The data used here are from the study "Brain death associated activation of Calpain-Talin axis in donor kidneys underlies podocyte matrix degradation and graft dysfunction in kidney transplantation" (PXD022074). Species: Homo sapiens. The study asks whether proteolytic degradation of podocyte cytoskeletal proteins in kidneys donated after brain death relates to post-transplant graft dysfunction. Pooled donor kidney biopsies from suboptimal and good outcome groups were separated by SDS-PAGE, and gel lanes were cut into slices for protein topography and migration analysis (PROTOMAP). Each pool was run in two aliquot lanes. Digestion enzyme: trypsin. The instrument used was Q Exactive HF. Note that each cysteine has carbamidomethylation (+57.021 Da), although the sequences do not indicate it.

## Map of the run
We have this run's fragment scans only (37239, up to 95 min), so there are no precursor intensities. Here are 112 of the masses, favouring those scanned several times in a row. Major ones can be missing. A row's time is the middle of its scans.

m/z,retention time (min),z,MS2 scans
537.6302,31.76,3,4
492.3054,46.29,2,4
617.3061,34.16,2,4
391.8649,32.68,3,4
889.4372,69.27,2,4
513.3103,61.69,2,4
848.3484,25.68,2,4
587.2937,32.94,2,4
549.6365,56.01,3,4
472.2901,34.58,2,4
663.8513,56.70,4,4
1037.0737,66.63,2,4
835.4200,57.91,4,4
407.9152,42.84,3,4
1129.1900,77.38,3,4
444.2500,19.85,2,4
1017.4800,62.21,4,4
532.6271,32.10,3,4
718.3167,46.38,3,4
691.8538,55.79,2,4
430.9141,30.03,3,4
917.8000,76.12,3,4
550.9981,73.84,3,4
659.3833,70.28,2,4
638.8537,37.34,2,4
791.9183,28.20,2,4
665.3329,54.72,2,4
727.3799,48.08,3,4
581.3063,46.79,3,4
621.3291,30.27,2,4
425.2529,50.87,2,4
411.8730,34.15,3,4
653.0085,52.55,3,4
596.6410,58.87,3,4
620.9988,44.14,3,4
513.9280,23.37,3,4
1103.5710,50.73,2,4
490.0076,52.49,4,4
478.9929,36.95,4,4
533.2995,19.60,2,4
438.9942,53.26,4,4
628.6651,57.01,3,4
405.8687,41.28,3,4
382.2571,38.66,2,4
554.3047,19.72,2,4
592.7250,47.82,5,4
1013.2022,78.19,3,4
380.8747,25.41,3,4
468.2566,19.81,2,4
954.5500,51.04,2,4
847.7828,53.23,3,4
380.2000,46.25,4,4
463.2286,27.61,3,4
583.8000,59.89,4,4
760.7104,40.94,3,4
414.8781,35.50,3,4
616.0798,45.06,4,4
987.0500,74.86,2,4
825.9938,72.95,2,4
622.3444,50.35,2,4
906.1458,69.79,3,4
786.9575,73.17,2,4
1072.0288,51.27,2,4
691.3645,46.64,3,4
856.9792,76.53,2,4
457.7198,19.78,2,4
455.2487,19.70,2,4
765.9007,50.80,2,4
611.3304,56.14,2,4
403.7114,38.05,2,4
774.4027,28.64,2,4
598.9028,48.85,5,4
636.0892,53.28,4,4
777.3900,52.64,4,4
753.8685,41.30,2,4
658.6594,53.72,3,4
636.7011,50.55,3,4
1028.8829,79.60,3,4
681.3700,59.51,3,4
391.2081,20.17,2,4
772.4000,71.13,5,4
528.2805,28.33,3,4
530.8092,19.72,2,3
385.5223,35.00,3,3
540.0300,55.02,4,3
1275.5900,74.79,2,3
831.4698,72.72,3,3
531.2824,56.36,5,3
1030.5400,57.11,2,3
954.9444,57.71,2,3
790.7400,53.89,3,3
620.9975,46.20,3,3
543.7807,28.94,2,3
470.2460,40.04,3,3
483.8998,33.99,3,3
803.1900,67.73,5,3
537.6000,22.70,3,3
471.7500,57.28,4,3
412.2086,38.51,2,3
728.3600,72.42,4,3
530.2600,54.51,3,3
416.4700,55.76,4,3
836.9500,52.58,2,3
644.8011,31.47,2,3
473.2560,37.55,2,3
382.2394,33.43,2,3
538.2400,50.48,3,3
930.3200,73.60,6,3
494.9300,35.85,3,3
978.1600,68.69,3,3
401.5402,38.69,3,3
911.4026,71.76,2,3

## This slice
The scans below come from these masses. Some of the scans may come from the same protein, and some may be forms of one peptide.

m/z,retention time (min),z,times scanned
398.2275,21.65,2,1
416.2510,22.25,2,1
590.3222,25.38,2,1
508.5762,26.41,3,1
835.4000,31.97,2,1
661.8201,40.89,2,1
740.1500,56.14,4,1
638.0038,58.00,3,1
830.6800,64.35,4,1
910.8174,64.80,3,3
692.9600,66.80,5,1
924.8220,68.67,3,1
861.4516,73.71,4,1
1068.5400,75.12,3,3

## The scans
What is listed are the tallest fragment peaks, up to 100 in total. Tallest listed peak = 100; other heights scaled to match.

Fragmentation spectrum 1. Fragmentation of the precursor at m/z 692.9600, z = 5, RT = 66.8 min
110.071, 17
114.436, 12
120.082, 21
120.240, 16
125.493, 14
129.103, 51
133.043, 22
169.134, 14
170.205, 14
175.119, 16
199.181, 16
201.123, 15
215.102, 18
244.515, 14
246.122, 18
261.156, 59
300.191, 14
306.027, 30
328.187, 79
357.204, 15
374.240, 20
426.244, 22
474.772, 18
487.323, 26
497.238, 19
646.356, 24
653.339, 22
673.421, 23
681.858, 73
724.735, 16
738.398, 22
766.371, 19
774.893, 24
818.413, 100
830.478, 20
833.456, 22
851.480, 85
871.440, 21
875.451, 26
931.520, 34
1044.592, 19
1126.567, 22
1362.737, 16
Peak identities:
261.156: y2
374.240: y3
487.323: y4
673.421: y6
833.456: y7
738.398: b6
851.480: b7
426.244: b7++
474.772: b8++
129.103: y1-H2O
300.191: internal SVL
110.071: immonium H
133.043: immonium C(cam)
Best match: LKDHMLIPVSM(ox)SELEKVDGLLTCCSVLINK via the M+2 peak (90%)
Protein: N(G),N(G)-dimethylarginine dimethylaminohydrolase 1 (DDAH1, O94760)

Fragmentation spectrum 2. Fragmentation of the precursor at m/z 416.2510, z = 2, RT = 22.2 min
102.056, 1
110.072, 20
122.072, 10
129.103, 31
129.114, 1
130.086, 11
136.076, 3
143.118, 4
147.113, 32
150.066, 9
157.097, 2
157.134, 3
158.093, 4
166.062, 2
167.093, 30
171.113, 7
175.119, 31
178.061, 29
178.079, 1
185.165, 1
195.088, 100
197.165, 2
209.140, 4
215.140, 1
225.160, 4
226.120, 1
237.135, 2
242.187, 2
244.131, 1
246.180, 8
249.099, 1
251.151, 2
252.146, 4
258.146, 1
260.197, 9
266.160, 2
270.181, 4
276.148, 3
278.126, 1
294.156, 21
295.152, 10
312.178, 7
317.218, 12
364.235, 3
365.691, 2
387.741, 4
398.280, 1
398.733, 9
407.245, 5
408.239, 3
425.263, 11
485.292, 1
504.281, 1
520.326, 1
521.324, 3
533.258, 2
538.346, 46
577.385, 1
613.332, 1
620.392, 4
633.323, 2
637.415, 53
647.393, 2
Peak identities:
175.119: y1
312.178: y2
425.263: y3
538.346: y4
637.415: y5
387.741: y6++
195.088: b2
294.156: b3
407.245: b4
520.326: b5
158.093: y1-NH3
295.152: y2-NH3
408.239: y3-NH3
521.324: y4-NH3
620.392: y5-NH3
276.148: b3-H2O
167.093: a2
266.160: a3
209.140: internal HV-CO
237.135: internal HV
251.151: internal LH
364.235: internal LLH
110.072: immonium H
129.114: immonium R
Best match: GHVLLHR (99%)
Protein: N(G),N(G)-dimethylarginine dimethylaminohydrolase 1 (DDAH1, O94760)

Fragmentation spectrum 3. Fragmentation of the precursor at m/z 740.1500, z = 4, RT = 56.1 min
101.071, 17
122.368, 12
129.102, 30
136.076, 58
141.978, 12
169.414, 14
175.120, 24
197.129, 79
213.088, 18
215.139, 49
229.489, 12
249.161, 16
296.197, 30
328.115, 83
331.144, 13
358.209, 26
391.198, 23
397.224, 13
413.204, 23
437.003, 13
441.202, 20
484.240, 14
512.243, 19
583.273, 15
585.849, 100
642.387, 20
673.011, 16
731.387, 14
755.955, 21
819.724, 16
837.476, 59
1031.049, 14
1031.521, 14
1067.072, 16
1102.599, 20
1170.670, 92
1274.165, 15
Peak identities:
175.120: y1
1170.670: y10
585.849: y10++
642.387: y11++
755.955: y13++
837.476: y14++
1067.072: y18++
1102.599: y19++
1274.165: y22++
215.139: b2
197.129: b2-H2O
296.197: b3-H2O
213.088: internal PD
328.115: internal PDD
391.198: internal YLN
397.224: internal PNKG
413.204: internal TVPD
441.202: internal PDDI
583.273: internal PDDIAA
136.076: immonium Y
Best match: LTVPDDIAAN(deam)CIYLNIPNKGHVLLHR (80%)
Protein: N(G),N(G)-dimethylarginine dimethylaminohydrolase 1 (DDAH1, O94760), if the peptide is right

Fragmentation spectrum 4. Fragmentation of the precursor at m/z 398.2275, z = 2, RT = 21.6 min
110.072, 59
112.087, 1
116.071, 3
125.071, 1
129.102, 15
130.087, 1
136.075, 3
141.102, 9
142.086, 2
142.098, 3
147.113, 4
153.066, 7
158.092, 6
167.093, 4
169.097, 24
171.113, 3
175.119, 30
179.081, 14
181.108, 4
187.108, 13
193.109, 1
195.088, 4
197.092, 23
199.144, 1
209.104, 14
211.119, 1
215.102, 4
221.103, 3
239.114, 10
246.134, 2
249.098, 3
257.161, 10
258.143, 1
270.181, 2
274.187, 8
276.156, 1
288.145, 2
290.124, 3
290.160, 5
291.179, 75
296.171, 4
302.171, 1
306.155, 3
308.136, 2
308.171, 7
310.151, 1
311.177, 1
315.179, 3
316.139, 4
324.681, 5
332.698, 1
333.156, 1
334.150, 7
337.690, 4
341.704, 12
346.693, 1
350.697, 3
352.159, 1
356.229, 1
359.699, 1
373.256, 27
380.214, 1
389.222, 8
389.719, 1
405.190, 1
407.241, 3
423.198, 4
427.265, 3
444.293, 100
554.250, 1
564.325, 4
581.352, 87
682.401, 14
Peak identities:
175.119: y1
274.187: y2
373.256: y3
444.293: y4
581.352: y5
291.179: y5++
682.401: y6
341.704: y6++
215.102: b2
352.159: b3
423.198: b4
158.092: y1-NH3
257.161: y2-NH3
356.229: y3-NH3
427.265: y4-NH3
564.325: y5-NH3
332.698: y6-H2O++
197.092: b2-H2O
334.150: b3-H2O
405.190: b4-H2O
187.108: a2
389.222: p-H2O++
171.113: internal AV
181.108: internal HA-CO
199.144: internal VV
209.104: internal HA
211.119: internal TH-CO
221.103: internal TH-H2O
239.114: internal TH
270.181: internal AVV
308.171: internal HAV
310.151: internal THA
407.241: internal HAVV
110.072: immonium H
112.087: immonium R-NH3
Best match: (ac)-ATHAVVR (85%)
Protein: N(G),N(G)-dimethylarginine dimethylaminohydrolase 1 (DDAH1, O94760)

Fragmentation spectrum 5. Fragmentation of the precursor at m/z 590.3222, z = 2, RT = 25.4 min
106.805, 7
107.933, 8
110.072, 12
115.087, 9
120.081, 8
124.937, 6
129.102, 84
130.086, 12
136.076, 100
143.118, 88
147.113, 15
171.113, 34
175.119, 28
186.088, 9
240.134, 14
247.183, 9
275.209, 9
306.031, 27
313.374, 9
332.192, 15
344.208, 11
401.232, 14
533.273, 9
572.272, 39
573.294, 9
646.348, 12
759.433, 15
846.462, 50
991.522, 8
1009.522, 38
Peak identities:
147.113: y1
275.209: y2
646.348: y5
759.433: y6
846.462: y7
1009.522: y8
171.113: b2
129.102: y1-H2O
130.086: y1-NH3
991.522: y8-H2O
143.118: a2
136.076: immonium Y
Best match: AVYSIQNEKK (99%)
Protein: Phospholipid scramblase 4 (PLSCR4, Q9NRQ2)

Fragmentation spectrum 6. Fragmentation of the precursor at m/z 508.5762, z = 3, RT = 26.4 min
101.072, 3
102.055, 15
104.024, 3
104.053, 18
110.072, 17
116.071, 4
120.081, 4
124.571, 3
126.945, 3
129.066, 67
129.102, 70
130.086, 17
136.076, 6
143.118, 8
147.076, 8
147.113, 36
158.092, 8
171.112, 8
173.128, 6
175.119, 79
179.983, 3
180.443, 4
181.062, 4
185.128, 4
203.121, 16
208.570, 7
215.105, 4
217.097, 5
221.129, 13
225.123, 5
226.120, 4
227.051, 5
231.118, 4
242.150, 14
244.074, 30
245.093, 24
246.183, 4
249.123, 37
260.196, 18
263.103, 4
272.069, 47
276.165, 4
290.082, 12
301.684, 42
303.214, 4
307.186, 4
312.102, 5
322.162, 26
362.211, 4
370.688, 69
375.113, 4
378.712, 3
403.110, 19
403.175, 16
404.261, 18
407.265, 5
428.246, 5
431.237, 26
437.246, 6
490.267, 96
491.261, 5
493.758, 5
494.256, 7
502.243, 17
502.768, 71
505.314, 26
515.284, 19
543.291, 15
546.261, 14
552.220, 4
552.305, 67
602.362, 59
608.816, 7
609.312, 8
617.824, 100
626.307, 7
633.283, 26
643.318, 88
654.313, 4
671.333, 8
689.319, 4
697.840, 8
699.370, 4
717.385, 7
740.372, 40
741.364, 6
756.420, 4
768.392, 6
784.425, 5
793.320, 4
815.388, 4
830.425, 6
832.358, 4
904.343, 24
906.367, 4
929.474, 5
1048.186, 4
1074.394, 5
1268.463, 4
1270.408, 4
Peak identities:
175.119: y1
303.214: y2
404.261: y3
505.314: y4
602.362: y5
301.684: y5++
717.385: y6
437.246: y7++
502.768: y8++
552.305: y9++
617.824: y10++
697.840: y11++
290.082: b2
158.092: y1-NH3
699.370: y6-H2O
428.246: y7-H2O++
493.758: y8-H2O++
494.256: y8-NH3++
543.291: y9-H2O++
608.816: y10-H2O++
609.312: y10-NH3++
689.319: y11-NH3++
272.069: b2-H2O
403.110: b3-H2O
904.343: b7-H2O
552.220: b9-NH3++
102.055: a1
203.121: internal MV-CO
231.118: internal MV
403.175: internal MRD
502.243: internal VMRD
104.053: immonium M
Best match: ECMVMRDPTTKR (99%)
Protein: RNA-binding protein Musashi homolog 2 (MSI2, Q96DH6)

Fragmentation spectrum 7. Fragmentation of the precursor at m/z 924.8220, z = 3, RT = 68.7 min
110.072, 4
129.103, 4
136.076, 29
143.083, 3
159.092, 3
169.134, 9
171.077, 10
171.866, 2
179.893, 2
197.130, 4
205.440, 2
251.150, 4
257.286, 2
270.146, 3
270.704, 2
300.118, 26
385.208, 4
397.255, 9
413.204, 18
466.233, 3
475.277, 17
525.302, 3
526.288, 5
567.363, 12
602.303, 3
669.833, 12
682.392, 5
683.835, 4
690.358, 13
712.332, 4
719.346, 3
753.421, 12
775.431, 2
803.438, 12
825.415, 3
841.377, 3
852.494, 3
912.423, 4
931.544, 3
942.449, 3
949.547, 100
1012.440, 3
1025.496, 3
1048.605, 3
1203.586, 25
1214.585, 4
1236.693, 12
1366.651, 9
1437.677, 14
Peak identities:
397.255: y3
567.363: y5
682.392: y6
753.421: y7
852.494: y8
949.547: y9
475.277: y9++
1048.605: y10
1236.693: y12
171.077: b2
300.118: b3
413.204: b4
526.288: b5
1203.586: b11
602.303: b11++
1366.651: b12
683.835: b12++
1437.677: b13
719.346: b13++
129.103: y1-H2O
931.544: y9-H2O
942.449: b9-H2O
143.083: a2
385.208: a4
169.134: internal VP-CO
197.130: internal VP
251.150: internal LH
110.072: immonium H
136.076: immonium Y
Best match: (ac)-GAEILADTFKDYAVSTVPVADGLHLK (85%)
Protein: N(G),N(G)-dimethylarginine dimethylaminohydrolase 1 (DDAH1, O94760)

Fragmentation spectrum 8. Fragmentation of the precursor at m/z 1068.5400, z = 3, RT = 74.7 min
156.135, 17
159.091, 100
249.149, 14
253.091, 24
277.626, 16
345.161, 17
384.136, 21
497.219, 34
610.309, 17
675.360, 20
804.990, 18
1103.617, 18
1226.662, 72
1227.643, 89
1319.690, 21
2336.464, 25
Peak identities:
253.091: b2
384.136: b3
497.219: b4
610.309: b5
Best match: DHMLIPVSMSELEKVDGLLTCCSVLINK via the M+2 peak (50%); alternatively DHMLIPVSMSELEKVDGLLTCCSVLIN(deam)K via the M+1 peak (10%)
Protein: N(G),N(G)-dimethylarginine dimethylaminohydrolase 1 (DDAH1, O94760), if the peptide is right

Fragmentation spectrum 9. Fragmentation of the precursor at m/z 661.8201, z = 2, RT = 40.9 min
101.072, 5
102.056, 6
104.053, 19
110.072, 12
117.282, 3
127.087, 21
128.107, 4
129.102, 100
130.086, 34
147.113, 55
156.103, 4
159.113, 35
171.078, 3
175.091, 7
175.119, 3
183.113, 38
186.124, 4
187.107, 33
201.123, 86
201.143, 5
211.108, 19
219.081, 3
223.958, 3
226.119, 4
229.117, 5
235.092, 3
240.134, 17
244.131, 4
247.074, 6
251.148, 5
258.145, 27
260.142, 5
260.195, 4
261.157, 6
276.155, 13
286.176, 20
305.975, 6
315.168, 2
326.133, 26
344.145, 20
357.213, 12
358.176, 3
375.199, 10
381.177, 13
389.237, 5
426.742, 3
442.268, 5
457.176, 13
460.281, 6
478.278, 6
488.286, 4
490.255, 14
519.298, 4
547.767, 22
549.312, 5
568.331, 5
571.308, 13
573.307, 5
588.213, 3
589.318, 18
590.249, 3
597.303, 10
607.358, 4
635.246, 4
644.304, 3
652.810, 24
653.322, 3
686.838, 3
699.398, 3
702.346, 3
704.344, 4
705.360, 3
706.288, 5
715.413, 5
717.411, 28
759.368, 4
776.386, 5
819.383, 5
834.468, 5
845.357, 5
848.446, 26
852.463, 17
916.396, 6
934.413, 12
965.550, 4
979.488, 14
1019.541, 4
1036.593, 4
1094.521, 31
Peak identities:
147.113: y1
276.155: y2
389.237: y3
460.281: y4
589.318: y5
717.411: y6
848.446: y7
979.488: y8
490.255: y8++
1094.521: y9
547.767: y9++
597.303: y10++
229.117: b2
344.145: b3
934.413: b8
129.102: y1-H2O
130.086: y1-NH3
258.145: y2-H2O
442.268: y4-H2O
571.308: y5-H2O
699.398: y6-H2O
211.108: b2-H2O
326.133: b3-H2O
457.176: b4-H2O
588.213: b5-H2O
845.357: b7-H2O
916.396: b8-H2O
102.056: a1
201.123: a2
652.810: p-H2O++
219.081: internal DM-CO
247.074: internal DM
260.142: internal MK
104.053: immonium M
Best match: EVDMMKEALEK (99%)
Protein: N(G),N(G)-dimethylarginine dimethylaminohydrolase 1 (DDAH1, O94760)

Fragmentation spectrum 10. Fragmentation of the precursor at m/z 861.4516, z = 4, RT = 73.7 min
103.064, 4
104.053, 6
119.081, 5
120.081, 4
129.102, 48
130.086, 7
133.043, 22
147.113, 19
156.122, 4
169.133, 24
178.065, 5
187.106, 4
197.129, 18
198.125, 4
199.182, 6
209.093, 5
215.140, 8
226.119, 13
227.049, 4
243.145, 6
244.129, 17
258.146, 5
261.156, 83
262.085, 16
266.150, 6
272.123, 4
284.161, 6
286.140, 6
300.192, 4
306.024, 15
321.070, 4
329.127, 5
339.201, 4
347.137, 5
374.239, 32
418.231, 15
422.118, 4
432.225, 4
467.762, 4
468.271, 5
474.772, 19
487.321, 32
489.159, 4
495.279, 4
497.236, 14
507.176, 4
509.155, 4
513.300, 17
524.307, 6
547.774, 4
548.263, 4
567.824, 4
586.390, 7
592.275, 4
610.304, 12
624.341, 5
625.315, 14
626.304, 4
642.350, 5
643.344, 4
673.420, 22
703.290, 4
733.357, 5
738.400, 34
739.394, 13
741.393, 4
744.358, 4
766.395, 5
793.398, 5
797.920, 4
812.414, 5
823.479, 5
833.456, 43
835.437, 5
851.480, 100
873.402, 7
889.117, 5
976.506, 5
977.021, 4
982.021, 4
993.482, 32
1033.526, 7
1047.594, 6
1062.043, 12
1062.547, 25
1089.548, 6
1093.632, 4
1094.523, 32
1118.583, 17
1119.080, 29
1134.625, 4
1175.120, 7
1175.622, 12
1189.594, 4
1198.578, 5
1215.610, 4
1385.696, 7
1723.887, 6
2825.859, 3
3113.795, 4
Peak identities:
147.113: y1
261.156: y2
374.239: y3
487.321: y4
586.390: y5
673.420: y6
833.456: y7
993.482: y8
1094.523: y9
547.774: y9++
1089.548: y19++
1198.578: y21++
625.315: b5
738.400: b6
851.480: b7
474.772: b8++
1047.594: b9
524.307: b9++
1134.625: b10
567.824: b10++
797.920: b14++
1723.887: b15
1033.526: b18++
1062.043: b19++
1118.583: b20++
1175.120: b21++
1385.696: b24++
129.102: y1-H2O
130.086: y1-NH3
243.145: y2-H2O
244.129: y2-NH3
1189.594: y10-H2O
339.201: b3-H2O
624.341: b11-H2O++
823.479: a7
169.133: internal PV-CO
187.106: internal VS
197.129: internal PV
215.140: internal LT
258.146: internal EK
262.085: internal TC
266.150: internal PVS-H2O
272.123: internal VDG
284.161: internal PVS
286.140: internal DGL
300.192: internal SVL
321.070: internal CC
329.127: internal CSV-H2O
347.137: internal CSV
422.118: internal TCC
104.053: immonium M
133.043: immonium C(cam)
1062.547: b19++ M+1
1119.080: b20++ M+1
1175.622: b21++ M+1
Best match: LKDHMLIPVSMSELEKVDGLLTCCSVLINK (99%)
Protein: N(G),N(G)-dimethylarginine dimethylaminohydrolase 1 (DDAH1, O94760)

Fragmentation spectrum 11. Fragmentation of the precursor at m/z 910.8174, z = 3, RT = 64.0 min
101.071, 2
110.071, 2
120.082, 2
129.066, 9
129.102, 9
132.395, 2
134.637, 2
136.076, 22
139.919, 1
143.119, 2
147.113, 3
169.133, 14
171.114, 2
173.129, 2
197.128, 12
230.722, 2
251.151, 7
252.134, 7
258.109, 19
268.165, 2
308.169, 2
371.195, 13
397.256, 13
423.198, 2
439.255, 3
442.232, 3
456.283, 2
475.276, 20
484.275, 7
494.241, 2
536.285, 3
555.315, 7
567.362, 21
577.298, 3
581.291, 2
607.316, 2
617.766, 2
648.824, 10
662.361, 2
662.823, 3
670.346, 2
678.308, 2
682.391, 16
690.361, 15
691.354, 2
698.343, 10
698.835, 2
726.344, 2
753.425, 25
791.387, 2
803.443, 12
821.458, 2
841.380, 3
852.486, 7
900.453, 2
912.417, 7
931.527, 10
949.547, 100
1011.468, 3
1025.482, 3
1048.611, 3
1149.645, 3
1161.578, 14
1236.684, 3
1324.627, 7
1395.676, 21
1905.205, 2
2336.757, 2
Against scan 7, this peptide measures about 42.01 Da lighter. Shared peaks include that scan's y5, y6, y7, y8, y9, y9++, y10 and y12. Moved by the same mass: scan 7's b2 to 129.066, b3 to 258.109, b4 to 371.195, b5 to 484.275, b11 to 1161.578.
Peak identities:
147.113: y1
397.256: y3
567.362: y5
682.391: y6
753.425: y7
852.486: y8
949.547: y9
475.276: y9++
1048.611: y10
1149.645: y11
1236.684: y12
129.066: b2
258.109: b3
371.195: b4
484.275: b5
555.315: b6
670.346: b7
1161.578: b11
581.291: b11++
1324.627: b12
662.823: b12++
1395.676: b13
698.343: b13++
791.387: b15++
129.102: y1-H2O
931.527: y9-H2O
900.453: b9-H2O
101.071: a2
456.283: a5
143.119: internal AV-CO
169.133: internal VP-CO
171.114: internal AV
197.128: internal VP
251.151: internal LH
268.165: internal PVA
308.169: internal GLH
423.198: internal DGLH
110.071: immonium H
120.082: immonium F
136.076: immonium Y
Best match: GAEILADTFKDYAVSTVPVADGLHLK (99%)
Protein: N(G),N(G)-dimethylarginine dimethylaminohydrolase 1 (DDAH1, O94760)

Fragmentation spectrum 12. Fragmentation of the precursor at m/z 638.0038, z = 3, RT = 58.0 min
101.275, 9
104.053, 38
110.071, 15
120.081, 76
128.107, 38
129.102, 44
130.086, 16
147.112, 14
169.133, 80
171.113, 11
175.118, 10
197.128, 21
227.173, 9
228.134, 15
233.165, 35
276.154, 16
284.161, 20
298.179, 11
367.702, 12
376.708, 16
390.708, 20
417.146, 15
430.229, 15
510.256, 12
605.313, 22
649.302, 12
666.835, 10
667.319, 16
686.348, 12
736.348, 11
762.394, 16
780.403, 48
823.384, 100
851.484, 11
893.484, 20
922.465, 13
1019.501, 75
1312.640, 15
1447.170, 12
Peak identities:
147.112: y1
276.154: y2
605.313: y5
736.348: y6
823.384: y7
1019.501: y9
510.256: y9++
667.319: b5
780.403: b6
390.708: b6++
893.484: b7
129.102: y1-H2O
130.086: y1-NH3
649.302: b5-H2O
169.133: internal PV-CO
197.128: internal PV
227.173: internal LI
284.161: internal PVS
104.053: immonium M
110.071: immonium H
Best match: (+26)-LKDHM(ox)LIPVSMSELEK (65%)
Protein: N(G),N(G)-dimethylarginine dimethylaminohydrolase 1 (DDAH1, O94760), if the peptide is right

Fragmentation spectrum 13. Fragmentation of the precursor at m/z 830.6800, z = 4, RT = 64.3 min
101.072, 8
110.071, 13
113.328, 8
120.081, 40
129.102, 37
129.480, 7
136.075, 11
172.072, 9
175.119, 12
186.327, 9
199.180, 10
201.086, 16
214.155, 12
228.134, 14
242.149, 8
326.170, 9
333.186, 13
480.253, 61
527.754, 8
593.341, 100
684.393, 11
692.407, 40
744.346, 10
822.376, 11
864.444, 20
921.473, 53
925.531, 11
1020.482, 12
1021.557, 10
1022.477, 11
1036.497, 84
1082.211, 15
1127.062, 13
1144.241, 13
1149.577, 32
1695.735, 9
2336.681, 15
Peak identities:
175.119: y1
333.186: y3
480.253: y4
593.341: y5
692.407: y6
864.444: y8
921.473: y9
1036.497: y10
1149.577: y11
201.086: b2
684.393: b6
925.531: b8
1021.557: b9-H2O
214.155: internal LQ-CO
228.134: internal LN
242.149: internal LQ
101.072: immonium Q
120.081: immonium F
Best match: EALEKLQLNIVEMKDENATLDGGDVLFTGR via the M+1 peak (80%); alternatively EALEKLQLNIVEMKDEN(deam)ATLDGGDVLFTGR (5%)
Protein: N(G),N(G)-dimethylarginine dimethylaminohydrolase 1 (DDAH1, O94760)

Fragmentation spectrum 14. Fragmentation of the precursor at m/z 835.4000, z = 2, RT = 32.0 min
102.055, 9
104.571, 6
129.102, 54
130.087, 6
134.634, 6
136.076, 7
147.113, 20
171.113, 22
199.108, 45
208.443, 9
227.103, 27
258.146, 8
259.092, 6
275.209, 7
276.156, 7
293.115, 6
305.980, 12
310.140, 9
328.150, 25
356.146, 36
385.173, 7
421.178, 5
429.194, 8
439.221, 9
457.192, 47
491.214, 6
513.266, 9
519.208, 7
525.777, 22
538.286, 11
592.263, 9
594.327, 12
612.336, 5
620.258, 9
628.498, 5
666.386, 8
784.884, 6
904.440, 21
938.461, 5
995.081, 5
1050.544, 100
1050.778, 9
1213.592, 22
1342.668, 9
Peak identities:
147.113: y1
276.156: y2
439.221: y3
538.286: y4
666.386: y5
1050.544: y9
525.777: y9++
1213.592: y10
1342.668: y11
784.884: y13++
199.108: b2
328.150: b3
457.192: b4
620.258: b5
129.102: y1-H2O
130.087: y1-NH3
258.146: y2-H2O
310.140: b3-H2O
171.113: a2
592.263: a5
227.103: internal PE
259.092: internal EE
293.115: internal EY
356.146: internal PEE
385.173: internal PESA
513.266: internal PESAK
519.208: internal PEEY
612.336: internal PESAKV
102.055: immonium E
136.076: immonium Y
Best match: TPEEYPESAKVYEK (99%)
Protein: N(G),N(G)-dimethylarginine dimethylaminohydrolase 1 (DDAH1, O94760)

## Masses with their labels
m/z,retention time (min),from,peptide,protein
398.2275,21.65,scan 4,(ac)-ATHAVVR,DDAH1
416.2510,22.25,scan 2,GHVLLHR,DDAH1
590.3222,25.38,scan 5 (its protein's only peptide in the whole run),AVYSIQNEKK,PLSCR4 (rests on one peptide)
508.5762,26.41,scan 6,ECMVMRDPTTKR,MSI2
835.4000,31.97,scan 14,TPEEYPESAKVYEK,DDAH1
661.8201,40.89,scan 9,EVDMMKEALEK,DDAH1
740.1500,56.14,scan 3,LTVPDDIAAN(deam)CIYLNIPNKGHVLLHR (uncertain),"DDAH1, if the peptide is right"
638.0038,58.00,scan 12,(+26)-LKDHM(ox)LIPVSMSELEK (uncertain),"DDAH1, if the peptide is right"
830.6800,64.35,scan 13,EALEKLQLNIVEMKDENATLDGGDVLFTGR via the M+1 peak (uncertain),DDAH1
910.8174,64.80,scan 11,GAEILADTFKDYAVSTVPVADGLHLK,DDAH1
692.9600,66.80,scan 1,LKDHMLIPVSM(ox)SELEKVDGLLTCCSVLINK via the M+2 peak,DDAH1
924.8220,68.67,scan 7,(ac)-GAEILADTFKDYAVSTVPVADGLHLK,DDAH1
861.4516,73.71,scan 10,LKDHMLIPVSMSELEKVDGLLTCCSVLINK,DDAH1
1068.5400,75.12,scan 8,DHMLIPVSMSELEKVDGLLTCCSVLINK via the M+2 peak (only a guess),"DDAH1, if the peptide is right"

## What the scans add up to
- Scans 1, 2, 4, 7, 9, 10, 11, 13 and 14: 7 peptides of N(G),N(G)-dimethylarginine dimethylaminohydrolase 1 (DDAH1, O94760). These scans cover residues 13-19, 101-136, 150-175 and 231-281 of its 285 residues. Scans 3, 8 and 12 may belong here too.